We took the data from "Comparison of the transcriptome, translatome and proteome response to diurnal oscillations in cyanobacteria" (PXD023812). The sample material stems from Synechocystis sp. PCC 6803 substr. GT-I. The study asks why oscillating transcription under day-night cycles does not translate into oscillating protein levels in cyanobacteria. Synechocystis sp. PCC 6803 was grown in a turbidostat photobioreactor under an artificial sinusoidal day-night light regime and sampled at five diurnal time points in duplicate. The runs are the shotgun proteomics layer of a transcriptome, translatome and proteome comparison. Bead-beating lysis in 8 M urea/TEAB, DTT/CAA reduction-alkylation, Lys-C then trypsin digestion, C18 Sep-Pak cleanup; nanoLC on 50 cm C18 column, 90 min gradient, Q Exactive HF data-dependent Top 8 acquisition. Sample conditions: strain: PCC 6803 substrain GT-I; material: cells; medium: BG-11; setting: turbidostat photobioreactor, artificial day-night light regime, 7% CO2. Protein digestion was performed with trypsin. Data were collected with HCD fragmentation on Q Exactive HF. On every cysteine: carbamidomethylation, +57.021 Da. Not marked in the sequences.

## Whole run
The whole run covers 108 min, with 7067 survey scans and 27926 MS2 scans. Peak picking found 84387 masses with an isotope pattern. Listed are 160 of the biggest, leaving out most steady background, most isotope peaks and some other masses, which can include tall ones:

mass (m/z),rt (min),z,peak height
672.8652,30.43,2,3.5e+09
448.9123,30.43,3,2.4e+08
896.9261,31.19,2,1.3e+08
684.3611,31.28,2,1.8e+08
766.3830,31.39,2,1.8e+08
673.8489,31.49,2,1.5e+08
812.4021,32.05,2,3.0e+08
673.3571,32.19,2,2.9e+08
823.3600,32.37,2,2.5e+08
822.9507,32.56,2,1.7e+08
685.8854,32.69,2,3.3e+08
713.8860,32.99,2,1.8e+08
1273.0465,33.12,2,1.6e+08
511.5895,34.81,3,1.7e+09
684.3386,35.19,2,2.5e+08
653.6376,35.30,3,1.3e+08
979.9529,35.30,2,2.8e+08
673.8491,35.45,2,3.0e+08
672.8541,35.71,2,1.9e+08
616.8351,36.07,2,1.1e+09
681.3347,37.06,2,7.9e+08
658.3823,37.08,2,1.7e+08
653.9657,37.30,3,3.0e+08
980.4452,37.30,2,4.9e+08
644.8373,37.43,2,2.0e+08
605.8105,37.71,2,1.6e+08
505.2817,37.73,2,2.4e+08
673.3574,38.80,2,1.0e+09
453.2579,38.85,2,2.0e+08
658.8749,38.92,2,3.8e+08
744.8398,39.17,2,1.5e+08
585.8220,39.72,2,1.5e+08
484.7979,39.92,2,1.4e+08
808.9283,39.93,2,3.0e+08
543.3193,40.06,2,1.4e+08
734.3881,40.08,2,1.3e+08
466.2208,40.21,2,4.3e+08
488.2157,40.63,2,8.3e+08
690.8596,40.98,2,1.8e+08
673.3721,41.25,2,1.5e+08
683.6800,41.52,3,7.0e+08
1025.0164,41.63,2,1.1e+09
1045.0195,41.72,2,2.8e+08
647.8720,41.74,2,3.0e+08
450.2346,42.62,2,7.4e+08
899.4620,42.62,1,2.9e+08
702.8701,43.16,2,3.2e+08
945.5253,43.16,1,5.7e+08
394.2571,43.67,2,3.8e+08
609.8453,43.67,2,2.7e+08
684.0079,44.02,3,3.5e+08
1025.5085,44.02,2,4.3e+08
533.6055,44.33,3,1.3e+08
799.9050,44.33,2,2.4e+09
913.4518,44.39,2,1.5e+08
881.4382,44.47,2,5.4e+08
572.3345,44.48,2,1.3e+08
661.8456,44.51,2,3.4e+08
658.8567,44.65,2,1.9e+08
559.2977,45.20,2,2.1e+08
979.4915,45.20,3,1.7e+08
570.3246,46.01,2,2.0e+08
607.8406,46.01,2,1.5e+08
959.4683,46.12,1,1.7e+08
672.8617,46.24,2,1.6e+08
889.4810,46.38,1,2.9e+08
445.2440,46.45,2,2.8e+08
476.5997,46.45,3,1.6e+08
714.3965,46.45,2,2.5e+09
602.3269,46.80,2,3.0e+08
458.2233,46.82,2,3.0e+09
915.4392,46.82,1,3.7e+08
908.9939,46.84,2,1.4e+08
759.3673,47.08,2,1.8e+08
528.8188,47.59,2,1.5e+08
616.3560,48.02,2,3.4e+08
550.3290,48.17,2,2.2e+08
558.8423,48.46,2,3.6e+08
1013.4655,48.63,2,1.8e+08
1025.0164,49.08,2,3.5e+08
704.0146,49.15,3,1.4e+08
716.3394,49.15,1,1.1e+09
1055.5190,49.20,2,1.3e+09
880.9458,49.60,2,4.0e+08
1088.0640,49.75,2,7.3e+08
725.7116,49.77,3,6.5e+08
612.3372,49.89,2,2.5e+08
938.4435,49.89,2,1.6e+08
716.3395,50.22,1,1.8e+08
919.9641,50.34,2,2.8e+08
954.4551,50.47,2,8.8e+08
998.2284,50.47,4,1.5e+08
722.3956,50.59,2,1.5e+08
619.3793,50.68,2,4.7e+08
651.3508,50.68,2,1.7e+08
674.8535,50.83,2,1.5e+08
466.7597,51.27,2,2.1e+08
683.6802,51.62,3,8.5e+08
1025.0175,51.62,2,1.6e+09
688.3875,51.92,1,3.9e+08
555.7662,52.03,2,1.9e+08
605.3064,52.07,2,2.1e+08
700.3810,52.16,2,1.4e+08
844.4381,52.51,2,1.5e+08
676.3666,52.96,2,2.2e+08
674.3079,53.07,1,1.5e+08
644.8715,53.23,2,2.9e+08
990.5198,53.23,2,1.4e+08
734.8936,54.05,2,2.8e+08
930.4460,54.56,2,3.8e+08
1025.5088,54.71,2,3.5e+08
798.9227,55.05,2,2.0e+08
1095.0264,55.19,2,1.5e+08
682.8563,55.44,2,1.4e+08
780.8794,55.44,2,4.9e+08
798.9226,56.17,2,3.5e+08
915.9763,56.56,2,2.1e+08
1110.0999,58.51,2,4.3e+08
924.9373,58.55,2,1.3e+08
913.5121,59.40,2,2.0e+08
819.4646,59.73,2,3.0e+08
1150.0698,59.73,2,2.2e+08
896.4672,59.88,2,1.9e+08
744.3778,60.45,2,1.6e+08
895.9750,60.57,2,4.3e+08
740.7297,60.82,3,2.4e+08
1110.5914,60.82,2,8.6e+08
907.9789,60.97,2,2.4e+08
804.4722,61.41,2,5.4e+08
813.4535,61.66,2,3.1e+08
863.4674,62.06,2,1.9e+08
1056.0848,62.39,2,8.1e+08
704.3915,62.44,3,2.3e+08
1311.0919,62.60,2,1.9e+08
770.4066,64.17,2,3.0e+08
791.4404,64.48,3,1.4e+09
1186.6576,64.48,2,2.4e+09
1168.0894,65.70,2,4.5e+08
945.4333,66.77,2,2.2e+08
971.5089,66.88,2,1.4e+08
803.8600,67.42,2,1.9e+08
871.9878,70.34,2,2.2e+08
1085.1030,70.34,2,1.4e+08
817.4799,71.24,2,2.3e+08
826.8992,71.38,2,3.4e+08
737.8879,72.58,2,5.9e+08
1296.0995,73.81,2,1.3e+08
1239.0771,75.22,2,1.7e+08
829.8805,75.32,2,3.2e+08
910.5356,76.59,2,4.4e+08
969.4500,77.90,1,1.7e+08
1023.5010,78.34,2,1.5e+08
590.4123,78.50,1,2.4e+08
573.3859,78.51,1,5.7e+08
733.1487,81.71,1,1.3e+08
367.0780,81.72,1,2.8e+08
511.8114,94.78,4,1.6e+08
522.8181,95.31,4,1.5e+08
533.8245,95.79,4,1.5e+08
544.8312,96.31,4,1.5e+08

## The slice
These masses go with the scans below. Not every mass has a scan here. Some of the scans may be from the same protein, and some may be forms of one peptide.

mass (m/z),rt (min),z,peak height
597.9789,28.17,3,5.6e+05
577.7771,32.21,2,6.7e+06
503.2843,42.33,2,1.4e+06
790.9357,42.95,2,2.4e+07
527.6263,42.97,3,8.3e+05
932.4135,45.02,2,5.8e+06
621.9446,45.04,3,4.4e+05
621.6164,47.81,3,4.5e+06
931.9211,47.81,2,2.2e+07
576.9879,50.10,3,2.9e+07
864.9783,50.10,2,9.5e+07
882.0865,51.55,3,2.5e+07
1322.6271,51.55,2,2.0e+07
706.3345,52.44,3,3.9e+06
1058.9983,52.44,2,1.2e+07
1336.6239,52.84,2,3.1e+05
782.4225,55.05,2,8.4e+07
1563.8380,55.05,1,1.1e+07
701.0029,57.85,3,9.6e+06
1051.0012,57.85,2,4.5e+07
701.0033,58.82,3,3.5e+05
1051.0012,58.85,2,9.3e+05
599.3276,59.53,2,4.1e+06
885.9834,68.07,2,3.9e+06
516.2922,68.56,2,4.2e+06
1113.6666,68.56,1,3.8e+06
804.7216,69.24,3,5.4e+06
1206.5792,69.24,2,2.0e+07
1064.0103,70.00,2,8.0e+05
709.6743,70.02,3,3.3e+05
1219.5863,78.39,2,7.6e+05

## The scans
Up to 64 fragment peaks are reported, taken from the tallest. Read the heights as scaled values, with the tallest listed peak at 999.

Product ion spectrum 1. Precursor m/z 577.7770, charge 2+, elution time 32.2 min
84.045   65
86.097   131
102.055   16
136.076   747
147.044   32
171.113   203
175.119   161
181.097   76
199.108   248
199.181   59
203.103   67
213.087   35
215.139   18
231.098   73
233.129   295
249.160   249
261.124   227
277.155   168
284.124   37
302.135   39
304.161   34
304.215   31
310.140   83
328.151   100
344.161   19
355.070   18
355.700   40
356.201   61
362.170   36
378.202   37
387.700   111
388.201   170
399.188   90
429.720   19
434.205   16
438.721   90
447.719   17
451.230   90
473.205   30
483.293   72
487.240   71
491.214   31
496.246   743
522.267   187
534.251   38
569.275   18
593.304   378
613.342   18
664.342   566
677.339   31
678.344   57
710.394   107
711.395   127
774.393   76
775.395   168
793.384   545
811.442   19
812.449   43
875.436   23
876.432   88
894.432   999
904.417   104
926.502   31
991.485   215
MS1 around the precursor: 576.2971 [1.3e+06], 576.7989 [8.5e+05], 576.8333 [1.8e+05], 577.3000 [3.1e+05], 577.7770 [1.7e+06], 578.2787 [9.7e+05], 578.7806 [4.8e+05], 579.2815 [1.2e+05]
Leading candidate: YPTEAAAFER
Reliability: 0.99
Ion assignments: 175.12 is y(1), 304.16 is y(2), 451.23 is y(3), 522.27 is y(4), 593.30 is y(5), 664.34 is y(6), 793.38 is y(7), 894.43 is y(8), 447.72 is y(8) 2+, 991.49 is y(9), 496.25 is y(9) 2+, 261.12 is b(2), 362.17 is b(3), 491.21 is b(4), 434.21 is y(3)-NH3, 487.24 is y(9)-H2O 2+, 344.16 is b(3)-H2O, 473.21 is b(4)-H2O, 233.13 is a(2), 171.11 is int. PT-CO, 181.10 is int. PT-H2O, 199.11 is int. PT, 203.10 is int. TE-CO, 213.09 is int. TE-H2O, 231.10 is int. TE, 284.12 is int. TEA-H2O, 302.14 is int. TEA, 310.14 is int. PTE-H2O, 328.15 is int. PTE, 399.19 is int. PTEA, 84.05 is imm E-H2O, 102.06 is imm E, 136.08 is imm Y
Another precursor seems to contribute: YLTPGGLQM[+15.9949]R, 2+, precursor 576.30. Ions: 277.16 is b(2), 378.20 is b(3), 677.34 is y(6), 774.39 is y(7), 875.44 is y(8)

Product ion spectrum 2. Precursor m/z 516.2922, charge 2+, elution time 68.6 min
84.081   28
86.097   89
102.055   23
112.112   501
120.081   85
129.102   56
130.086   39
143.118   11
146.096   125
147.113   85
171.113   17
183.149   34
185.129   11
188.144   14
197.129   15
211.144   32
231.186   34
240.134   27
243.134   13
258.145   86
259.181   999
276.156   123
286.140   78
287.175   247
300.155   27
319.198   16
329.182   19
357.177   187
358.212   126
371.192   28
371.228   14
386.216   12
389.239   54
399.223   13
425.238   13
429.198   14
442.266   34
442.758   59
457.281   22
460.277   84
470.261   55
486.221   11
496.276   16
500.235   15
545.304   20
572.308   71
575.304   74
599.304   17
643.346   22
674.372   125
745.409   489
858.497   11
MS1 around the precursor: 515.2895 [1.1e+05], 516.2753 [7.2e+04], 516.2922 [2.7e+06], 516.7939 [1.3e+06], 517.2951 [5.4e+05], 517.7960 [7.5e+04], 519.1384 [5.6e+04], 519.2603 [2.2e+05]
Leading candidate: [+26.0157]-FLAVDAIEK
Reliability: 0.90
Ion assignments: 147.11 is y(1), 276.16 is y(2), 389.24 is y(3), 460.28 is y(4), 575.30 is y(5), 674.37 is y(6), 745.41 is y(7), 858.50 is y(8), 287.18 is b(2), 358.21 is b(3), 457.28 is b(4), 572.31 is b(5), 643.35 is b(6), 129.10 is y(1)-H2O, 130.09 is y(1)-NH3, 258.15 is y(2)-H2O, 371.23 is y(3)-H2O, 442.27 is y(4)-H2O, 146.10 is a(1), 259.18 is a(2), 143.12 is int. AV-CO, 171.11 is int. AV, 185.13 is int. LA, 243.13 is int. IE, 286.14 is int. AVD, 300.16 is int. DAI, 357.18 is int. AVDA, 399.22 is int. LAVD, 429.20 is int. DAIE, 84.08 is imm K-NH3, 86.10 is imm L/I, 102.06 is imm E, 120.08 is imm F

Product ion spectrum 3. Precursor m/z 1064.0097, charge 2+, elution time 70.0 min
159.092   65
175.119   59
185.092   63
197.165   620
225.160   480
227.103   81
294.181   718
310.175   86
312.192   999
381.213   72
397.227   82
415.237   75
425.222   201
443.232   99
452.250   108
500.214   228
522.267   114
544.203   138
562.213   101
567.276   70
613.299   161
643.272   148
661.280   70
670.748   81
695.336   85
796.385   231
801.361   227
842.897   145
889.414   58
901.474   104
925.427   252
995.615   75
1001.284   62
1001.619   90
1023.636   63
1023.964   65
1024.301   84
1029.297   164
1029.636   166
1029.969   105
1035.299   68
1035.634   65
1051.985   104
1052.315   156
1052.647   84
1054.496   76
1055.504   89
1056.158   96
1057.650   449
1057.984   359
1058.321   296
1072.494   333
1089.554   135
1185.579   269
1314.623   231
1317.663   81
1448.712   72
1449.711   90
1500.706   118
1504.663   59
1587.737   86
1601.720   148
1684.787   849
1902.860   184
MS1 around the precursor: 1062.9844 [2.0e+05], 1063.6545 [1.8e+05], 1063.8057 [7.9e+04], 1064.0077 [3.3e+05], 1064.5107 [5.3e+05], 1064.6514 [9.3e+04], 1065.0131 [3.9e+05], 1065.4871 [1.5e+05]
Leading candidate: [+26.0157]-VVSMPSWELFETQDAAYK
Reliability: 0.85
Ion assignments: 310.18 is y(2), 381.21 is y(3), 452.25 is y(4), 567.28 is y(5), 695.34 is y(6), 796.39 is y(7), 925.43 is y(8), 1072.49 is y(9), 1185.58 is y(10), 1314.62 is y(11), 1500.71 is y(12), 1587.74 is y(13), 1684.79 is y(14), 842.90 is y(14) 2+, 1902.86 is y(16), 225.16 is b(2), 312.19 is b(3), 443.23 is b(4), 294.18 is b(3)-H2O, 425.22 is b(4)-H2O, 197.17 is a(2), 415.24 is a(4), 185.09 is int. PS, 500.21 is int. PSWE, 613.30 is int. PSWEL, 159.09 is imm W

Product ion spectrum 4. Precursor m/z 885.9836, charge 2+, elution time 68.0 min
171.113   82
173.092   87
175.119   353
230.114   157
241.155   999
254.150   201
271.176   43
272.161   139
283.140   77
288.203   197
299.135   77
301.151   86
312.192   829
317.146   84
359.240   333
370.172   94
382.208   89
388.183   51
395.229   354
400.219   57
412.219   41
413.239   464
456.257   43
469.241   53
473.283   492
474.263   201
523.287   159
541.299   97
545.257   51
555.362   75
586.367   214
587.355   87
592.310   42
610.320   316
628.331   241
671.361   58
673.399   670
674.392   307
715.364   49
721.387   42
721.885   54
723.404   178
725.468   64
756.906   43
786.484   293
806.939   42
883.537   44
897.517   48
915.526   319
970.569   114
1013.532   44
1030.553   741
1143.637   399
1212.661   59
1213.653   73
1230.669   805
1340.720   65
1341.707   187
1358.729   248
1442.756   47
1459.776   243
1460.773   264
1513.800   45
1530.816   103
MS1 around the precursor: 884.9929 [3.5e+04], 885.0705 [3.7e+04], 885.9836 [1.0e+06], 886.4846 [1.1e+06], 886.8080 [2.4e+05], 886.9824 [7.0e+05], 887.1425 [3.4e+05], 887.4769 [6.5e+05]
Leading candidate: [+42.0106]-VVATQSLDELSINAIR
Reliability: 0.99
Ion assignments: 175.12 is y(1), 288.20 is y(2), 359.24 is y(3), 473.28 is y(4), 586.37 is y(5), 673.40 is y(6), 786.48 is y(7), 915.53 is y(8), 1030.55 is y(9), 1143.64 is y(10), 1230.67 is y(11), 1358.73 is y(12), 1459.78 is y(13), 1530.82 is y(14), 241.16 is b(2), 312.19 is b(3), 413.24 is b(4), 541.30 is b(5), 628.33 is b(6), 271.18 is y(2)-NH3, 456.26 is y(4)-NH3, 897.52 is y(8)-H2O, 1013.53 is y(9)-NH3, 1212.66 is y(11)-H2O, 1213.65 is y(11)-NH3, 1340.72 is y(12)-H2O, 1341.71 is y(12)-NH3, 1442.76 is y(13)-NH3, 721.39 is y(13)-H2O 2+, 721.89 is y(13)-NH3 2+, 756.91 is y(14)-H2O 2+, 395.23 is b(4)-H2O, 523.29 is b(5)-H2O, 610.32 is b(6)-H2O, 723.40 is b(7)-H2O, 171.11 is int. VA, 173.09 is int. AT, 230.11 is int. TQ, 254.15 is int. VAT-H2O, 272.16 is int. VAT, 283.14 is int. ATQ-H2O, 299.14 is int. TQS-H2O, 301.15 is int. ATQ, 317.15 is int. TQS, 388.18 is int. ATQS, 400.22 is int. VATQ, 1460.77 is y(13) isotope
Another precursor seems to contribute: LAEADQVAGVVGSFASSVSSAAVPIAVR, 3+, precursor 886.81. Ions: 555.36 is y(5), 725.47 is y(7), 883.54 is y(9), 970.57 is y(10)

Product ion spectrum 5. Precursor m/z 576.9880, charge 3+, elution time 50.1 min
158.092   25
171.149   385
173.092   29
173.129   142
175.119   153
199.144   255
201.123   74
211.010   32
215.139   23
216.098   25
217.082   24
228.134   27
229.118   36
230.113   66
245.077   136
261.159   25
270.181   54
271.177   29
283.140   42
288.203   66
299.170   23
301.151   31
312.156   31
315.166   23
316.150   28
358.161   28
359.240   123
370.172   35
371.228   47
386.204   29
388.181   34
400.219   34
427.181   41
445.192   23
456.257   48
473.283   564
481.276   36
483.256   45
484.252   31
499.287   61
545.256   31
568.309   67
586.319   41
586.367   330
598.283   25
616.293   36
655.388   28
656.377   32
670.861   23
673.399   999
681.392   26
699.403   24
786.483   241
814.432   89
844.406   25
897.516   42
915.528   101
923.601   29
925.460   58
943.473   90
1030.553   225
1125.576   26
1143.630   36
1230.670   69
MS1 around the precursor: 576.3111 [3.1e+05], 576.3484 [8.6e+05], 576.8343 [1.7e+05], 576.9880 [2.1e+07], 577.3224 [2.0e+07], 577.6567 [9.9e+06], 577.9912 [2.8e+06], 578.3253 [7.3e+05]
Relative to scan 4, the neutral mass is about 42.01 Da lighter. Recurring here: that scan's y(4), y(5), y(6), y(7), y(8), y(9), y(10) and y(11). Moved by the same mass: that scan's b(2) to 199.14, b(3) to 270.18, b(4) to 371.23, b(5) to 499.29, b(6) to 586.32.
Leading candidate: VVATQSLDELSINAIR
Reliability: 0.99
Ion assignments: 175.12 is y(1), 288.20 is y(2), 359.24 is y(3), 473.28 is y(4), 586.37 is y(5), 673.40 is y(6), 786.48 is y(7), 915.53 is y(8), 1030.55 is y(9), 1143.63 is y(10), 1230.67 is y(11), 199.14 is b(2), 270.18 is b(3), 371.23 is b(4), 499.29 is b(5), 586.32 is b(6), 699.40 is b(7), 814.43 is b(8), 943.47 is b(9), 158.09 is y(1)-NH3, 271.18 is y(2)-NH3, 456.26 is y(4)-NH3, 655.39 is y(6)-H2O, 656.38 is y(6)-NH3, 897.52 is y(8)-H2O, 670.86 is y(12)-H2O 2+, 481.28 is b(5)-H2O, 568.31 is b(6)-H2O, 681.39 is b(7)-H2O, 925.46 is b(9)-H2O, 1125.58 is b(11)-H2O, 171.15 is a(2), 173.09 is int. AT, 173.13 is int. SL-CO, 201.12 is int. SL, 216.10 is int. QS, 217.08 is int. DE-CO, 228.13 is int. IN, 229.12 is int. LD, 230.11 is int. TQ, 245.08 is int. DE, 283.14 is int. ATQ-H2O, 299.17 is int. INA, 301.15 is int. ATQ, 315.17 is int. SIN, 316.15 is int. SLD, 358.16 is int. LDE, 386.20 is int. SINA, 388.18 is int. ATQS, 400.22 is int. VATQ, 445.19 is int. SLDE

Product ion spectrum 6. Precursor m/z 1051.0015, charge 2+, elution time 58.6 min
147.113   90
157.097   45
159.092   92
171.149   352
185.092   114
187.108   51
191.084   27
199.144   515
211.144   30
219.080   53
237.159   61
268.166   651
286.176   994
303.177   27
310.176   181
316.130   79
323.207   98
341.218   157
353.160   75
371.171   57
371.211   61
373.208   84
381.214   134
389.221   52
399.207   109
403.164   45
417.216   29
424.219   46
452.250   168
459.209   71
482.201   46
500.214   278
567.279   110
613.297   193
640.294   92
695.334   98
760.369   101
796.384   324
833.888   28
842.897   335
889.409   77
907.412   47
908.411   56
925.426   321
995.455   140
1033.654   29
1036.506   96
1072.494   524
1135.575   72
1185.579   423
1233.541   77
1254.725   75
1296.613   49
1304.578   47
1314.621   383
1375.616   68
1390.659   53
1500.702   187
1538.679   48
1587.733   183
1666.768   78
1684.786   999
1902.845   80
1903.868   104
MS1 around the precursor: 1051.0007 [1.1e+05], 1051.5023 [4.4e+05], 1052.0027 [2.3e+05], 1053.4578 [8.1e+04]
Relative to scan 3, the neutral mass is about 26.02 Da lighter. Recurring here: scan 3's y(9), y(10), y(11), y(12), y(13), y(14), y(14) 2+ and y(16). Moved by the same mass: that scan's b(2) to 199.14, b(3) to 286.18, b(4) to 417.22.
Leading candidate: VVSMPSWELFETQDAAYK
Reliability: 0.99
Ion assignments: 147.11 is y(1), 310.18 is y(2), 381.21 is y(3), 452.25 is y(4), 567.28 is y(5), 695.33 is y(6), 796.38 is y(7), 925.43 is y(8), 1072.49 is y(9), 1185.58 is y(10), 1314.62 is y(11), 1500.70 is y(12), 1587.73 is y(13), 1684.79 is y(14), 842.90 is y(14) 2+, 908.41 is y(15) 2+, 1902.85 is y(16), 199.14 is b(2), 286.18 is b(3), 417.22 is b(4), 907.41 is y(8)-H2O, 1296.61 is y(11)-H2O, 1666.77 is y(14)-H2O, 833.89 is y(14)-H2O 2+, 268.17 is b(3)-H2O, 399.21 is b(4)-H2O, 171.15 is a(2), 389.22 is a(4), 157.10 is int. PS-CO, 185.09 is int. PS, 187.11 is int. VS, 191.08 is int. SM-CO, 219.08 is int. SM, 316.13 is int. WE, 353.16 is int. PSW-H2O, 371.17 is int. PSW, 403.16 is int. SWE, 500.21 is int. PSWE, 613.30 is int. PSWEL, 760.37 is int. PSWELF, 159.09 is imm W

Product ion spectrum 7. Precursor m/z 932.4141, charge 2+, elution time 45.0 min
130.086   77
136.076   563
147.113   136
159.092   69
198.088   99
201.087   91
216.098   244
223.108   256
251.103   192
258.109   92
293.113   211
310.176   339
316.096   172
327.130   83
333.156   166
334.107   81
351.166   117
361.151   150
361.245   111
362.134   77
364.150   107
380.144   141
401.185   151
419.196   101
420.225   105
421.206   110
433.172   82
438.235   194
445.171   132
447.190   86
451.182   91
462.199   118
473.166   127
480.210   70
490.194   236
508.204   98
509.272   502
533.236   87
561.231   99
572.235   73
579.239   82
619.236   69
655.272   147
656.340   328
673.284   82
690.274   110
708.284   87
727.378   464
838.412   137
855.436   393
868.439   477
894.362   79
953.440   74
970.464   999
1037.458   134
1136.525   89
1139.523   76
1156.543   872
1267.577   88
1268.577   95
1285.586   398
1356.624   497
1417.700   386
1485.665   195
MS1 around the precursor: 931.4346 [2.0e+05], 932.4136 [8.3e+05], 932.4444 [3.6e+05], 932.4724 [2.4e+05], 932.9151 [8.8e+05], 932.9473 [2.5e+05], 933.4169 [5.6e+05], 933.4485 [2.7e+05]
Leading candidate: GASYEAEWN[+0.9840]QAFAQYK
Reliability: 0.98
Ion assignments: 147.11 is y(1), 310.18 is y(2), 438.24 is y(3), 509.27 is y(4), 656.34 is y(5), 727.38 is y(6), 855.44 is y(7), 970.46 is y(8), 1156.54 is y(9), 1285.59 is y(10), 1356.62 is y(11), 1485.67 is y(12), 216.10 is b(3), 508.20 is b(5), 579.24 is b(6), 708.28 is b(7), 894.36 is b(8), 130.09 is y(1)-NH3, 420.23 is y(3)-H2O, 421.21 is y(3)-NH3, 838.41 is y(7)-NH3, 953.44 is y(8)-NH3, 1139.52 is y(9)-NH3, 1267.58 is y(10)-H2O, 198.09 is b(3)-H2O, 361.15 is b(4)-H2O, 490.19 is b(5)-H2O, 561.23 is b(6)-H2O, 690.27 is b(7)-H2O, 480.21 is a(5), 201.09 is int. EA, 223.11 is int. SY-CO, 251.10 is int. SY, 293.11 is int. YE, 362.13 is int. SYE-H2O, 364.15 is int. YEA, 380.14 is int. SYE, 451.18 is int. ASYE, 462.20 is int. N[+0.9840]QAF, 136.08 is imm Y, 159.09 is imm W, 1268.58 is y(10)-H2O isotope

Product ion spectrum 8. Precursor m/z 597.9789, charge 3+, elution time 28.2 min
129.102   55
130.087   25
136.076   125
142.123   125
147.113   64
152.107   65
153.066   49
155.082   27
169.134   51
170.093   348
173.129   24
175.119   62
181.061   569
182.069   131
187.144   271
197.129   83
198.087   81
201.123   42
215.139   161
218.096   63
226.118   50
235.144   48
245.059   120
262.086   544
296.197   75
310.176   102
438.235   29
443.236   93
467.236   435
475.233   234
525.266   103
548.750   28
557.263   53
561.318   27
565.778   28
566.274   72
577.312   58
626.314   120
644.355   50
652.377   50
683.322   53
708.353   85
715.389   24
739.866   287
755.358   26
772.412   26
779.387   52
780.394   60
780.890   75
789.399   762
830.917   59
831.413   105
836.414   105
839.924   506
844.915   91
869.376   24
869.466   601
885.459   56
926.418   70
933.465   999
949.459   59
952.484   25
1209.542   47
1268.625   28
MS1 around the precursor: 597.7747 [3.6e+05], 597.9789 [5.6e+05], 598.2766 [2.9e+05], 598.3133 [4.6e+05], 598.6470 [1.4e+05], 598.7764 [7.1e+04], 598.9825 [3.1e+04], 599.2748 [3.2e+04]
Leading candidate: LTVIRPADGNETSGAYK
Reliability: 0.99
Ion assignments: 147.11 is y(1), 310.18 is y(2), 438.24 is y(4), 525.27 is y(5), 626.31 is y(6), 755.36 is y(7), 926.42 is y(9), 1209.54 is y(12), 683.32 is y(13) 2+, 739.87 is y(14) 2+, 789.40 is y(15) 2+, 839.92 is y(16) 2+, 215.14 is b(2), 129.10 is y(1)-H2O, 130.09 is y(1)-NH3, 780.39 is y(15)-H2O 2+, 780.89 is y(15)-NH3 2+, 830.92 is y(16)-H2O 2+, 831.41 is y(16)-NH3 2+, 197.13 is b(2)-H2O, 296.20 is b(3)-H2O, 187.14 is a(2), 136.08 is imm Y

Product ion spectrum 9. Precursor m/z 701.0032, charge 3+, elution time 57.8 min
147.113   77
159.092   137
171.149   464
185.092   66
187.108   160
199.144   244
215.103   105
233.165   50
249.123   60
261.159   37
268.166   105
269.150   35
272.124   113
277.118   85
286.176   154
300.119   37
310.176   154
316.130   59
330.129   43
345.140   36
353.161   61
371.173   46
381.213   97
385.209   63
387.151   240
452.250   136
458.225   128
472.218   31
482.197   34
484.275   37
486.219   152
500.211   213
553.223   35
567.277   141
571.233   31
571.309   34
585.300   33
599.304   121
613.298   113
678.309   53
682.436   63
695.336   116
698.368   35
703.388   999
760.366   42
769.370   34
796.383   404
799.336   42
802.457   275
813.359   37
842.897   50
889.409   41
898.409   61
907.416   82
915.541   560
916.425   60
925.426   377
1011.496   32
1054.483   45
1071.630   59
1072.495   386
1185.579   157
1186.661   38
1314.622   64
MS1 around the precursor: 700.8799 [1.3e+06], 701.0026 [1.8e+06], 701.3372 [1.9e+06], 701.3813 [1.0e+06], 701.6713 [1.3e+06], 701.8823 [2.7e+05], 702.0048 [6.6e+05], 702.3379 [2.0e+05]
Same neutral mass as scan 6, in a different charge state. Shared peaks include scan 6's y(5), y(6), y(7), y(8), y(9), y(10), y(11) and y(14) 2+.
Leading candidate: VVSMPSWELFETQDAAYK
Reliability: 0.99
Ion assignments: 147.11 is y(1), 310.18 is y(2), 381.21 is y(3), 452.25 is y(4), 567.28 is y(5), 695.34 is y(6), 796.38 is y(7), 925.43 is y(8), 1072.50 is y(9), 1185.58 is y(10), 1314.62 is y(11), 842.90 is y(14) 2+, 199.14 is b(2), 286.18 is b(3), 916.43 is b(8), 678.31 is y(6)-NH3, 907.42 is y(8)-H2O, 1054.48 is y(9)-H2O, 268.17 is b(3)-H2O, 769.37 is b(7)-H2O, 898.41 is b(8)-H2O, 1011.50 is b(9)-H2O, 171.15 is a(2), 185.09 is int. PS, 187.11 is int. VS, 233.17 is int. LF-CO, 249.12 is int. FE-CO, 261.16 is int. LF, 277.12 is int. FE, 316.13 is int. WE, 345.14 is int. TQD, 353.16 is int. PSW-H2O, 371.17 is int. PSW, 500.21 is int. PSWE, 613.30 is int. PSWEL, 760.37 is int. PSWELF, 159.09 is imm W

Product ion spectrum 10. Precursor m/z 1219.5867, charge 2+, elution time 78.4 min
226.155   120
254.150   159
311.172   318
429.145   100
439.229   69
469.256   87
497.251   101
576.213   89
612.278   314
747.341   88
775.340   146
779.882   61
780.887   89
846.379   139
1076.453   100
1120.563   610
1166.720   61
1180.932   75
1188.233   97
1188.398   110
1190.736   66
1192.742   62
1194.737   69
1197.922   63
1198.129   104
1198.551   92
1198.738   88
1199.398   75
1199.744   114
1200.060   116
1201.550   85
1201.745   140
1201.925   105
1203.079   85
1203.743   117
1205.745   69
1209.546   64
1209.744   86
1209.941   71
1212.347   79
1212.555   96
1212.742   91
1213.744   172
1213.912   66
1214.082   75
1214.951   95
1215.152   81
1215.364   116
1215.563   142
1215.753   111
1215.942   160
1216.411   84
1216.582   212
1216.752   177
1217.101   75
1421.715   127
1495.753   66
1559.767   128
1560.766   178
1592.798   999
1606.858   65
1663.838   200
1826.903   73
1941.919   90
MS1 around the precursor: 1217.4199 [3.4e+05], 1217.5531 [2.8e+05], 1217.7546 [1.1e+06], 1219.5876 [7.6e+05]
Leading candidate: [+26.0157]-NLGWDYAPFEVPQEVLDYTR
Reliability: 0.40
Ion assignments: 439.23 is y(3), 1120.56 is y(9), 1495.75 is y(12), 1592.80 is y(13), 1663.84 is y(14), 1826.90 is y(15), 1941.92 is y(16), 254.15 is b(2), 311.17 is b(3), 497.25 is b(4), 612.28 is b(5), 775.34 is b(6), 846.38 is b(7), 226.16 is a(2), 469.26 is a(4)

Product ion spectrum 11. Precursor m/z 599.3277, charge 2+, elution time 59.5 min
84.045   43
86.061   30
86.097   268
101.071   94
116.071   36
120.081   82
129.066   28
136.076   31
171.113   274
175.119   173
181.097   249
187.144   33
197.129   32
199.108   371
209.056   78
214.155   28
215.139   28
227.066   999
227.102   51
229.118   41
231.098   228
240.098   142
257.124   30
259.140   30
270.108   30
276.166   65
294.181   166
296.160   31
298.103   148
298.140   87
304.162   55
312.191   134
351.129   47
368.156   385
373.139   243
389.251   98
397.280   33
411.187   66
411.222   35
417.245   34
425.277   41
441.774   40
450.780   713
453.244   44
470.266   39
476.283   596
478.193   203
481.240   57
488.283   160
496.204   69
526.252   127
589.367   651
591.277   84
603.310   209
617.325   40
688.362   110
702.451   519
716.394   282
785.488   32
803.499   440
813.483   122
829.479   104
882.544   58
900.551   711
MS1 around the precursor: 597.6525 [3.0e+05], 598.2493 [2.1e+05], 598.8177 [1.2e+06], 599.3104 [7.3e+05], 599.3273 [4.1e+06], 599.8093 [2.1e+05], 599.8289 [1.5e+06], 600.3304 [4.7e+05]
Leading candidate: EN[-17.0265]APTLLSLTR
Reliability: 0.75
Ion assignments: 175.12 is y(1), 276.17 is y(2), 389.25 is y(3), 476.28 is y(4), 589.37 is y(5), 702.45 is y(6), 803.50 is y(7), 900.55 is y(8), 450.78 is y(8) 2+, 227.07 is b(2), 298.10 is b(3), 496.20 is b(5), 259.14 is y(2)-NH3, 785.49 is y(7)-H2O, 882.54 is y(8)-H2O, 441.77 is y(8)-H2O 2+, 209.06 is b(2)-H2O, 478.19 is b(5)-H2O, 591.28 is b(6)-H2O, 270.11 is a(3), 171.11 is int. PT-CO, 181.10 is int. PT-H2O, 187.14 is int. TL-CO, 197.13 is int. TL-H2O, 199.11 is int. PT, 215.14 is int. TL, 294.18 is int. PTL-H2O, 312.19 is int. PTL, 425.28 is int. PTLL, 84.05 is imm E-H2O, 86.10 is imm L/I

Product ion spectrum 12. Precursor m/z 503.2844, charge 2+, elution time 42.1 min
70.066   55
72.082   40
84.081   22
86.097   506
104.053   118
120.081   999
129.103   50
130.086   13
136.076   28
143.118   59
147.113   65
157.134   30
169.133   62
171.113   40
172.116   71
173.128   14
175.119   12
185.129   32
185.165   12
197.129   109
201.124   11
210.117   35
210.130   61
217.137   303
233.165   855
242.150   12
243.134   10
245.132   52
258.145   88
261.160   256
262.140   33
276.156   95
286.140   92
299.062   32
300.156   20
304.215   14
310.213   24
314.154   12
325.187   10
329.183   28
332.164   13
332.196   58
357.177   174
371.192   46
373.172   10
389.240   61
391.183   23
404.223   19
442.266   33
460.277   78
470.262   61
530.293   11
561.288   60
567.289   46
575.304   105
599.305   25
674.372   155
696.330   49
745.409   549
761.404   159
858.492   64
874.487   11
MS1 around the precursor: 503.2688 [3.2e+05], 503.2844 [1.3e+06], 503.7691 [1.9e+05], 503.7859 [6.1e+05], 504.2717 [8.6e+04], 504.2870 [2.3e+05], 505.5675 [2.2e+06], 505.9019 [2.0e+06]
Relative to scan 2, this peptide measures about 26.02 Da lighter. The peaks in common include that scan's y(1), y(2), y(3), y(4), y(5), y(6), y(7) and y(8). Shifted by that mass: scan 2's b(2) to 261.16, b(3) to 332.20.
Leading candidate: FLAVDAIEK
Reliability: 0.99
Ion assignments: 147.11 is y(1), 276.16 is y(2), 389.24 is y(3), 460.28 is y(4), 575.30 is y(5), 674.37 is y(6), 745.41 is y(7), 858.49 is y(8), 261.16 is b(2), 332.20 is b(3), 129.10 is y(1)-H2O, 130.09 is y(1)-NH3, 258.15 is y(2)-H2O, 442.27 is y(4)-H2O, 233.17 is a(2), 143.12 is int. AV-CO, 157.13 is int. LA-CO, 171.11 is int. AV, 185.13 is int. LA, 243.13 is int. IE, 286.14 is int. AVD, 300.16 is int. DAI, 357.18 is int. AVDA, 72.08 is imm V, 84.08 is imm K-NH3, 86.10 is imm L/I, 120.08 is imm F
Another precursor seems to contribute: MLSLGLEDK, 2+, precursor 503.27. Ions: 245.13 is b(2), 262.14 is y(2), 332.16 is b(3), 391.18 is y(3), 561.29 is y(5), 761.40 is y(7), 874.49 is y(8)

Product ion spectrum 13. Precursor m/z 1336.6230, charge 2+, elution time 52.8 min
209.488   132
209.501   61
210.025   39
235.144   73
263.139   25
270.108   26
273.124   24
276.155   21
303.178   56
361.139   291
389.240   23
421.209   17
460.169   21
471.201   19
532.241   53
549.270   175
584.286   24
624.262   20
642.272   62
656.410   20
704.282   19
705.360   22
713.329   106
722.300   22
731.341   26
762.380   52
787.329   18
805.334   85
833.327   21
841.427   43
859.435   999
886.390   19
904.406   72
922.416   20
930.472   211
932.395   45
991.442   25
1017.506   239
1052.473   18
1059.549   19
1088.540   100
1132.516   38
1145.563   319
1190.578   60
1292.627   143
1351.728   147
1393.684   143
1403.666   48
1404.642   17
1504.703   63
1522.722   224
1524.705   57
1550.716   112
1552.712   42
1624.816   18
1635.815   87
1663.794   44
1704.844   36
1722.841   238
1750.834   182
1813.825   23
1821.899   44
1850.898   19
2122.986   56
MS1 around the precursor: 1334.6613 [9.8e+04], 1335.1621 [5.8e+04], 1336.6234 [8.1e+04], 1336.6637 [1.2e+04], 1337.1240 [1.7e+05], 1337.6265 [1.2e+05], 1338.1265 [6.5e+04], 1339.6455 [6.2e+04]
Leading candidate: YVGTEGDTVS[+27.9949]IETFGASAPGGVCLEK
Reliability: 0.65
Could also be: YVGTEGDT[+27.9949]VSIETFGASAPGGVCLEK, 0.15
The fragments leave the site open.
Ion assignments, taking the likeliest candidate: 276.16 is y(2), 389.24 is y(3), 549.27 is y(4), 705.36 is y(6), 762.38 is y(7), 859.44 is y(8), 930.47 is y(9), 1017.51 is y(10), 1088.54 is y(11), 1145.56 is y(12), 1292.63 is y(13), 1393.68 is y(14), 1522.72 is y(15), 1635.82 is y(16), 1750.83 is y(17), 2122.99 is y(21), 263.14 is b(2), 421.21 is b(4), 722.30 is b(7), 922.42 is b(9), 1813.83 is b(18), 841.43 is y(8)-H2O, 1504.70 is y(15)-H2O, 532.24 is b(5)-H2O, 704.28 is b(7)-H2O, 805.33 is b(8)-H2O, 904.41 is b(9)-H2O, 1132.52 is b(11)-H2O, 235.14 is a(2), 471.20 is int. PGGVC, 584.29 is int. PGGVCL

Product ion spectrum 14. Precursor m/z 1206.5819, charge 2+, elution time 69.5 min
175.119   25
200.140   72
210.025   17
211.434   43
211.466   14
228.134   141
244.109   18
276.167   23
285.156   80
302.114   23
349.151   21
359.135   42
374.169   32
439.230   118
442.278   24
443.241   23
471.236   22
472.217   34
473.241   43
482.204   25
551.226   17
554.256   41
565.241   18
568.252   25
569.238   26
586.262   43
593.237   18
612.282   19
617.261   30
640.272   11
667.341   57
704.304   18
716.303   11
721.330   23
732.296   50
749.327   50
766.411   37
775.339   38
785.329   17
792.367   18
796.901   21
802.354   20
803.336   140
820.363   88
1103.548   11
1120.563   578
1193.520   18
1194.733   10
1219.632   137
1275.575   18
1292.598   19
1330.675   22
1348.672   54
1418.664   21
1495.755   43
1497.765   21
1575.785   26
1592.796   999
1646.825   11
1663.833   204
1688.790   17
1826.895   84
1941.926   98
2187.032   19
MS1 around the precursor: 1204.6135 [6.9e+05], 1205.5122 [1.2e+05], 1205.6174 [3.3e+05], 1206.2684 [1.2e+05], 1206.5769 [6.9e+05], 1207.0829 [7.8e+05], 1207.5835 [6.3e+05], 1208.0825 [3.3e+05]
Leading candidate: NLGWDYAPFEVPQEVLDYTR
Reliability: 0.99
Ion assignments: 175.12 is y(1), 276.17 is y(2), 439.23 is y(3), 554.26 is y(4), 667.34 is y(5), 766.41 is y(6), 1120.56 is y(9), 1219.63 is y(10), 1348.67 is y(11), 1495.76 is y(12), 1592.80 is y(13), 796.90 is y(13) 2+, 1663.83 is y(14), 1826.90 is y(15), 1941.93 is y(16), 228.13 is b(2), 285.16 is b(3), 471.24 is b(4), 586.26 is b(5), 749.33 is b(6), 820.36 is b(7), 1193.52 is b(10), 1292.60 is b(11), 1330.68 is y(11)-H2O, 568.25 is b(5)-H2O, 569.24 is b(5)-NH3, 732.30 is b(6)-NH3, 802.35 is b(7)-H2O, 803.34 is b(7)-NH3, 1275.58 is b(11)-NH3, 200.14 is a(2), 443.24 is a(4), 721.33 is a(6), 792.37 is a(7), 244.11 is int. GW, 302.11 is int. WD, 359.14 is int. GWD, 374.17 is int. PFE, 472.22 is int. LGWD, 473.24 is int. PFEV

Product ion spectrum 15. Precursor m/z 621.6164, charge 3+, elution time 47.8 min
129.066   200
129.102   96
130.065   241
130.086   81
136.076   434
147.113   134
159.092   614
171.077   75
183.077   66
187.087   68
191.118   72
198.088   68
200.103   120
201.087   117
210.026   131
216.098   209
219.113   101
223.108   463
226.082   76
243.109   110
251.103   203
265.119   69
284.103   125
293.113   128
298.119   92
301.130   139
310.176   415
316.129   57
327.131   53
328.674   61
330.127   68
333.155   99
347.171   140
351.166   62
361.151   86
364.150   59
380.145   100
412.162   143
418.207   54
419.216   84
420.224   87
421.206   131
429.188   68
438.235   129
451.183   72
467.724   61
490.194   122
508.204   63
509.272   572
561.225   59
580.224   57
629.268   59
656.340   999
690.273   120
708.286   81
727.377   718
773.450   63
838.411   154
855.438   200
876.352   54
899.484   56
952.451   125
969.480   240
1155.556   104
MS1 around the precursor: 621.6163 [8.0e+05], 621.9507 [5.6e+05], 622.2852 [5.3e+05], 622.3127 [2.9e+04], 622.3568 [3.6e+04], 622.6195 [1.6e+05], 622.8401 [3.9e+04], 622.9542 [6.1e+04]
Relative to scan 7, the neutral mass is about 0.99 Da lighter. The peaks in common include scan 7's b(7), y(1), y(2), y(3), y(4), y(5), y(6) and y(7). Moved by the same mass: scan 7's y(8) to 969.48, y(9) to 1155.56.
Leading candidate: GASYEAEWNQAFAQYK
Reliability: 0.99
Ion assignments: 147.11 is y(1), 310.18 is y(2), 438.24 is y(3), 509.27 is y(4), 656.34 is y(5), 328.67 is y(5) 2+, 727.38 is y(6), 855.44 is y(7), 969.48 is y(8), 1155.56 is y(9), 129.07 is b(2), 216.10 is b(3), 508.20 is b(5), 708.29 is b(7), 129.10 is y(1)-H2O, 130.09 is y(1)-NH3, 420.22 is y(3)-H2O, 421.21 is y(3)-NH3, 838.41 is y(7)-NH3, 952.45 is y(8)-NH3, 198.09 is b(3)-H2O, 361.15 is b(4)-H2O, 490.19 is b(5)-H2O, 561.23 is b(6)-H2O, 690.27 is b(7)-H2O, 876.35 is b(8)-H2O, 183.08 is int. EA-H2O, 191.12 is int. AF-CO, 200.10 is int. QA, 201.09 is int. EA, 219.11 is int. AF, 223.11 is int. SY-CO, 243.11 is int. NQ, 251.10 is int. SY, 265.12 is int. YE-CO, 293.11 is int. YE, 298.12 is int. EW-H2O, 301.13 is int. WN, 316.13 is int. EW, 330.13 is int. EAE, 347.17 is int. QAF, 364.15 is int. YEA, 380.15 is int. SYE, 418.21 is int. QAFA, 429.19 is int. WNQ, 451.18 is int. ASYE, 136.08 is imm Y, 159.09 is imm W

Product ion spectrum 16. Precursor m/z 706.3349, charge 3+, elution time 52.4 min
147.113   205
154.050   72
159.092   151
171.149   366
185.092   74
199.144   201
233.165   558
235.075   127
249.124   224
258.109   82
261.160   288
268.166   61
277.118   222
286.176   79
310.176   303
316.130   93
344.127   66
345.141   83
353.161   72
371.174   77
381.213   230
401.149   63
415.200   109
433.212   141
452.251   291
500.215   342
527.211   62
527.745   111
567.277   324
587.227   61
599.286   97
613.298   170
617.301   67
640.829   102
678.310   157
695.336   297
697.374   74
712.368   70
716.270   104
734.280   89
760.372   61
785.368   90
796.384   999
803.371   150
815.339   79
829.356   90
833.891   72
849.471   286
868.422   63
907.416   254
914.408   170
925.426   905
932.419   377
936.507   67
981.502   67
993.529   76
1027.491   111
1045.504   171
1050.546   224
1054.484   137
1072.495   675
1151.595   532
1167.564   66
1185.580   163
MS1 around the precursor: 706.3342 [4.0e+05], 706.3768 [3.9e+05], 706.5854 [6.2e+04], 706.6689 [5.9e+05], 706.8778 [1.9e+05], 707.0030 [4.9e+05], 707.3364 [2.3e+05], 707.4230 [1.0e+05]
Against scan 6, this peptide measures about 15.99 Da heavier. The peaks in common include that scan's y(3), y(4), y(5), y(6), y(7), y(8), y(9) and y(10). Moved by the same mass: that scan's b(4) to 433.21.
Leading candidate: VVSM[+15.9949]PSWELFETQDAAYK
Reliability: 0.99
Ion assignments: 147.11 is y(1), 310.18 is y(2), 381.21 is y(3), 452.25 is y(4), 567.28 is y(5), 695.34 is y(6), 796.38 is y(7), 925.43 is y(8), 1072.50 is y(9), 1185.58 is y(10), 199.14 is b(2), 286.18 is b(3), 433.21 is b(4), 617.30 is b(6), 803.37 is b(7), 932.42 is b(8), 1045.50 is b(9), 678.31 is y(6)-NH3, 907.42 is y(8)-H2O, 1054.48 is y(9)-H2O, 527.75 is y(9)-H2O 2+, 1167.56 is y(10)-H2O, 833.89 is y(14)-H2O 2+, 268.17 is b(3)-H2O, 415.20 is b(4)-H2O, 599.29 is b(6)-H2O, 785.37 is b(7)-H2O, 868.42 is b(8)-CH4SO, 914.41 is b(8)-H2O, 981.50 is b(9)-CH4SO, 1027.49 is b(9)-H2O, 171.15 is a(2), 185.09 is int. PS, 233.17 is int. LF-CO, 235.08 is int. SM[+15.9949], 249.12 is int. FE-CO, 258.11 is int. DAA, 261.16 is int. LF, 277.12 is int. FE, 316.13 is int. WE, 345.14 is int. TQD, 353.16 is int. PSW-H2O, 371.17 is int. PSW, 500.22 is int. PSWE, 613.30 is int. PSWEL, 760.37 is int. PSWELF, 159.09 is imm W

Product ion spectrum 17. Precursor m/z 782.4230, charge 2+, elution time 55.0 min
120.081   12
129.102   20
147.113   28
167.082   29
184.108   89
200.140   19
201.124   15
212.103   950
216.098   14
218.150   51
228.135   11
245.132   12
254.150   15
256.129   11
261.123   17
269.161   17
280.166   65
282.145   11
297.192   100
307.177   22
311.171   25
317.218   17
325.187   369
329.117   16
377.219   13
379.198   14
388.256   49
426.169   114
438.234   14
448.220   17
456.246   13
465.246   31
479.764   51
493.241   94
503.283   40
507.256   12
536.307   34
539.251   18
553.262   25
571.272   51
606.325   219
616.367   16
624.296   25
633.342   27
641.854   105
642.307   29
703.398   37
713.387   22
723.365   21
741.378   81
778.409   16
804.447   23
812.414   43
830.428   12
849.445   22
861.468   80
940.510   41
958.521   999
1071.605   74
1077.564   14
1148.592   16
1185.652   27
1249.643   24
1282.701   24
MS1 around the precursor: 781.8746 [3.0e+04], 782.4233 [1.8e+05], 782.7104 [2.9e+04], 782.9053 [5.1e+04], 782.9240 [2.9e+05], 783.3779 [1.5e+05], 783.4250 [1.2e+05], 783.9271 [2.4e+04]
Leading candidate: [-17.0265]-QAVPNLPGTSIDAVAK
Reliability: 0.99
Ion assignments: 147.11 is y(1), 218.15 is y(2), 317.22 is y(3), 388.26 is y(4), 503.28 is y(5), 616.37 is y(6), 703.40 is y(7), 804.45 is y(8), 861.47 is y(9), 958.52 is y(10), 479.76 is y(10) 2+, 1071.61 is y(11), 536.31 is y(11) 2+, 1185.65 is y(12), 1282.70 is y(13), 641.85 is y(13) 2+, 282.15 is b(3), 379.20 is b(4), 493.24 is b(5), 606.33 is b(6), 129.10 is y(1)-H2O, 200.14 is y(2)-H2O, 201.12 is y(2)-NH3, 940.51 is y(10)-H2O, 633.34 is y(13)-NH3 2+, 254.15 is a(3), 465.25 is a(5), 184.11 is int. PN-CO, 212.10 is int. PN, 228.14 is int. NL, 256.13 is int. PGT, 311.17 is int. VPN, 325.19 is int. PNL, 456.25 is int. PGTSI, 571.27 is int. PGTSID
Another precursor seems to contribute: GGTVTADLAAAVNEFK, 2+, precursor 782.40. Ions: 216.10 is b(3), 778.41 is y(7), 849.45 is y(8), 1077.56 is y(10), 1148.59 is y(11), 1249.64 is y(12)

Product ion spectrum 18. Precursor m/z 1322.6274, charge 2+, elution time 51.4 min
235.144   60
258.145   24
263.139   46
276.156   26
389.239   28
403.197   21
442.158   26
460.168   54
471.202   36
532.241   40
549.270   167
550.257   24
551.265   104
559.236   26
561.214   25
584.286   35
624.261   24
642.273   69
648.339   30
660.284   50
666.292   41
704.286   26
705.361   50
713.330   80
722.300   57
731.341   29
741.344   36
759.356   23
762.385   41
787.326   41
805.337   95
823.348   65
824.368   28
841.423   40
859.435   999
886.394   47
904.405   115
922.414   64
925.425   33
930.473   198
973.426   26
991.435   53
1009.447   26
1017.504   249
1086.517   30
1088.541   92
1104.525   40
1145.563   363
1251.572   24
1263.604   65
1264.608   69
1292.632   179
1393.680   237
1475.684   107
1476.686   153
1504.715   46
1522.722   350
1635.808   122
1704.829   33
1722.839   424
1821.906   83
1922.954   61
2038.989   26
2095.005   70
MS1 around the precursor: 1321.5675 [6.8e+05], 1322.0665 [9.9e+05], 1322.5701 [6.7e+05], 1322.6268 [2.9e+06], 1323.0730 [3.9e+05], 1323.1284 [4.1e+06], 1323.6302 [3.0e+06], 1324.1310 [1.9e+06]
Leading candidate: YVGTEGDTVSIETFGASAPGGVCLEK
Reliability: 0.99
Ion assignments: 276.16 is y(2), 389.24 is y(3), 549.27 is y(4), 648.34 is y(5), 705.36 is y(6), 762.39 is y(7), 859.44 is y(8), 930.47 is y(9), 1017.50 is y(10), 1088.54 is y(11), 1145.56 is y(12), 1292.63 is y(13), 1393.68 is y(14), 1522.72 is y(15), 1635.81 is y(16), 1722.84 is y(17), 1821.91 is y(18), 1922.95 is y(19), 2095.01 is y(21), 263.14 is b(2), 550.26 is b(5), 722.30 is b(7), 823.35 is b(8), 922.41 is b(9), 1009.45 is b(10), 1251.57 is b(12), 258.15 is y(2)-H2O, 841.42 is y(8)-H2O, 1504.72 is y(15)-H2O, 1704.83 is y(17)-H2O, 403.20 is b(4)-H2O, 532.24 is b(5)-H2O, 704.29 is b(7)-H2O, 805.34 is b(8)-H2O, 904.41 is b(9)-H2O, 991.44 is b(10)-H2O, 1104.53 is b(11)-H2O, 235.14 is a(2), 471.20 is int. PGGVC, 584.29 is int. PGGVCL
Another precursor seems to contribute: AINESDM[+15.9949]CMVPDPNTATIDPFCK, 2+, precursor 1321.57. Ions: 551.27 is y(4), 666.29 is y(5), 1263.60 is y(11), 1475.68 is y(13)

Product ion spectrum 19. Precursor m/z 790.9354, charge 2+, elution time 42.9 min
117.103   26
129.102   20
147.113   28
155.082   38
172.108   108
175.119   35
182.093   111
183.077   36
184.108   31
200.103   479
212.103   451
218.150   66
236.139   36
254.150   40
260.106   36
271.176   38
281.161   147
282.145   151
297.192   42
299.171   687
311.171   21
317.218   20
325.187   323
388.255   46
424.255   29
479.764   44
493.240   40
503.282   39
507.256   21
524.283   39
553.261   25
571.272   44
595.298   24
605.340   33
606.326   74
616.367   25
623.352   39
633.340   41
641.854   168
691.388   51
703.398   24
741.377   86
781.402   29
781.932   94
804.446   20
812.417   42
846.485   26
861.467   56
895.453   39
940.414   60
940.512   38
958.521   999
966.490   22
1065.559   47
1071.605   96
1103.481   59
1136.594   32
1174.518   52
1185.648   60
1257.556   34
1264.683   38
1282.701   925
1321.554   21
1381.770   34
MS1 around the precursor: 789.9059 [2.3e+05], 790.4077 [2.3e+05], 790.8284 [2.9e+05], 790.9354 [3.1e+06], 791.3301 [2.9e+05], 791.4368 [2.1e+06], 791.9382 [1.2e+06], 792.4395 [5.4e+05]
Relative to scan 17, this peptide measures about 17.02 Da heavier. Shared peaks include scan 17's y(8), y(9), y(10), y(10) 2+, y(11), y(12), y(13) and y(13) 2+. Moved by the same mass: that scan's b(3) to 299.17, b(6) to 623.35.
Leading candidate: QAVPNLPGTSIDAVAK
Reliability: 0.99
Ion assignments: 147.11 is y(1), 218.15 is y(2), 317.22 is y(3), 388.26 is y(4), 503.28 is y(5), 616.37 is y(6), 703.40 is y(7), 804.45 is y(8), 861.47 is y(9), 958.52 is y(10), 479.76 is y(10) 2+, 1071.61 is y(11), 1185.65 is y(12), 1282.70 is y(13), 641.85 is y(13) 2+, 1381.77 is y(14), 691.39 is y(14) 2+, 200.10 is b(2), 299.17 is b(3), 623.35 is b(6), 129.10 is y(1)-H2O, 940.51 is y(10)-H2O, 1264.68 is y(13)-H2O, 633.34 is y(13)-NH3 2+, 182.09 is b(2)-H2O, 183.08 is b(2)-NH3, 281.16 is b(3)-H2O, 282.15 is b(3)-NH3, 493.24 is b(5)-NH3, 605.34 is b(6)-H2O, 606.33 is b(6)-NH3, 172.11 is a(2), 271.18 is a(3), 781.93 is precursor-H2O 2+, 155.08 is int. PG, 184.11 is int. PN-CO, 212.10 is int. PN, 311.17 is int. VPN, 325.19 is int. PNL, 424.26 is int. VPNL, 571.27 is int. PGTSID

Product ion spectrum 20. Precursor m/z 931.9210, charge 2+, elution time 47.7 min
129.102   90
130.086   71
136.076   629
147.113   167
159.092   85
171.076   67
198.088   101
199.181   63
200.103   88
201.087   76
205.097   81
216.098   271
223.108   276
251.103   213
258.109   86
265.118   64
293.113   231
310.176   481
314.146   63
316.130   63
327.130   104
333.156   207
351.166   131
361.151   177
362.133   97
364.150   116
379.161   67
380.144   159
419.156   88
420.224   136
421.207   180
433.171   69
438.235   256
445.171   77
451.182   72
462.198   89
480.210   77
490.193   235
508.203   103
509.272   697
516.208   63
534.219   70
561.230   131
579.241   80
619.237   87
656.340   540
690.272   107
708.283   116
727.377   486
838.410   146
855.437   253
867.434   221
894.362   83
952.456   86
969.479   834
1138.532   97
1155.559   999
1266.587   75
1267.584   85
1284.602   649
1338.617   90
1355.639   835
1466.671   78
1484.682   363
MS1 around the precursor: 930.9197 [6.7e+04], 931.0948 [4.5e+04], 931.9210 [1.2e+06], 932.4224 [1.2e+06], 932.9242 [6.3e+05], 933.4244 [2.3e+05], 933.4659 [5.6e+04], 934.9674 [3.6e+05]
Same neutral mass as scan 15, in a different charge state and at about the same time. Recurring here: that scan's y(2), y(3), y(4), y(5), y(6), y(7), y(8) and y(9).
Leading candidate: GASYEAEWNQAFAQYK
Reliability: 0.99
Ion assignments: 147.11 is y(1), 310.18 is y(2), 438.24 is y(3), 509.27 is y(4), 656.34 is y(5), 727.38 is y(6), 855.44 is y(7), 969.48 is y(8), 1155.56 is y(9), 1284.60 is y(10), 1355.64 is y(11), 1484.68 is y(12), 216.10 is b(3), 379.16 is b(4), 508.20 is b(5), 579.24 is b(6), 708.28 is b(7), 894.36 is b(8), 129.10 is y(1)-H2O, 130.09 is y(1)-NH3, 420.22 is y(3)-H2O, 421.21 is y(3)-NH3, 838.41 is y(7)-NH3, 952.46 is y(8)-NH3, 1138.53 is y(9)-NH3, 1266.59 is y(10)-H2O, 1267.58 is y(10)-NH3, 1338.62 is y(11)-NH3, 1466.67 is y(12)-H2O, 198.09 is b(3)-H2O, 361.15 is b(4)-H2O, 490.19 is b(5)-H2O, 561.23 is b(6)-H2O, 690.27 is b(7)-H2O, 351.17 is a(4), 480.21 is a(5), 200.10 is int. QA, 201.09 is int. EA, 223.11 is int. SY-CO, 251.10 is int. SY, 265.12 is int. YE-CO, 293.11 is int. YE, 314.15 is int. NQA, 316.13 is int. EW, 362.13 is int. SYE-H2O, 364.15 is int. YEA, 380.14 is int. SYE, 451.18 is int. ASYE, 516.21 is int. EAEW, 136.08 is imm Y, 159.09 is imm W

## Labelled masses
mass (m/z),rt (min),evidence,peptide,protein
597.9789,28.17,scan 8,LTVIRPADGNETSGAYK,tktA
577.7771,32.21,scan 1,YPTEAAAFER,tktA
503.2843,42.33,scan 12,FLAVDAIEK,tktA
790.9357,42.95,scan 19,QAVPNLPGTSIDAVAK,tktA
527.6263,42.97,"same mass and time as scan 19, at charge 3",QAVPNLPGTSIDAVAK,tktA
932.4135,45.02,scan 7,GASYEAEWN[+0.9840]QAFAQYK,tktA
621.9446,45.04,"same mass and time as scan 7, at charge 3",GASYEAEWN[+0.9840]QAFAQYK,tktA
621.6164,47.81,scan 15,GASYEAEWNQAFAQYK,tktA
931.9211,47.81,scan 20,GASYEAEWNQAFAQYK,tktA
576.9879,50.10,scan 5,VVATQSLDELSINAIR,tktA
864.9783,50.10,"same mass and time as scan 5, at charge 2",VVATQSLDELSINAIR,tktA
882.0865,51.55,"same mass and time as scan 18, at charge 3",YVGTEGDTVSIETFGASAPGGVCLEK,tktA
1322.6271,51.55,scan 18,YVGTEGDTVSIETFGASAPGGVCLEK,tktA
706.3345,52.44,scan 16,VVSM[+15.9949]PSWELFETQDAAYK,tktA
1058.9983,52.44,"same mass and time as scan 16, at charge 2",VVSM[+15.9949]PSWELFETQDAAYK,tktA
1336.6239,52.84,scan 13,YVGTEGDTVS[+27.9949]IETFGASAPGGVCLEK (uncertain),"tktA, if the peptide is right"
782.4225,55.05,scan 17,[-17.0265]-QAVPNLPGTSIDAVAK,tktA
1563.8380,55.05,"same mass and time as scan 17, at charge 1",[-17.0265]-QAVPNLPGTSIDAVAK,tktA
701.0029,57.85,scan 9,VVSMPSWELFETQDAAYK,tktA
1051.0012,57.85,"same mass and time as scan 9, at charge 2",VVSMPSWELFETQDAAYK,tktA
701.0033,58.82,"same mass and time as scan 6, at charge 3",VVSMPSWELFETQDAAYK,tktA
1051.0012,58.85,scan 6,VVSMPSWELFETQDAAYK,tktA
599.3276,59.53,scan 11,EN[-17.0265]APTLLSLTR (uncertain),"tktA, if the peptide is right"
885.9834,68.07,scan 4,[+42.0106]-VVATQSLDELSINAIR,tktA
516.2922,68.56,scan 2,[+26.0157]-FLAVDAIEK,tktA
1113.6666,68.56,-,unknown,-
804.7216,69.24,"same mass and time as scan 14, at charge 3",NLGWDYAPFEVPQEVLDYTR,tktA
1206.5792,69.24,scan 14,NLGWDYAPFEVPQEVLDYTR,tktA
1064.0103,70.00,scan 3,[+26.0157]-VVSMPSWELFETQDAAYK,tktA
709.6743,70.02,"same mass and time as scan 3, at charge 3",[+26.0157]-VVSMPSWELFETQDAAYK,tktA
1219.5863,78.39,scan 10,[+26.0157]-NLGWDYAPFEVPQEVLDYTR (only a guess),"tktA, if the peptide is right"

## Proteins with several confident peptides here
- Scans 1, 2, 3, 4, 5, 6, 7, 8, 9, 12, 14, 15, 16, 17, 18, 19 and 20: 9 peptides of Transketolase (tktA, P73282). These scans cover residues 2-26, 283-302, 308-323, 326-335, 494-510, 529-544, 586-603 and 628-653 of its 670 residues. Scans 10, 11 and 13 may belong here too.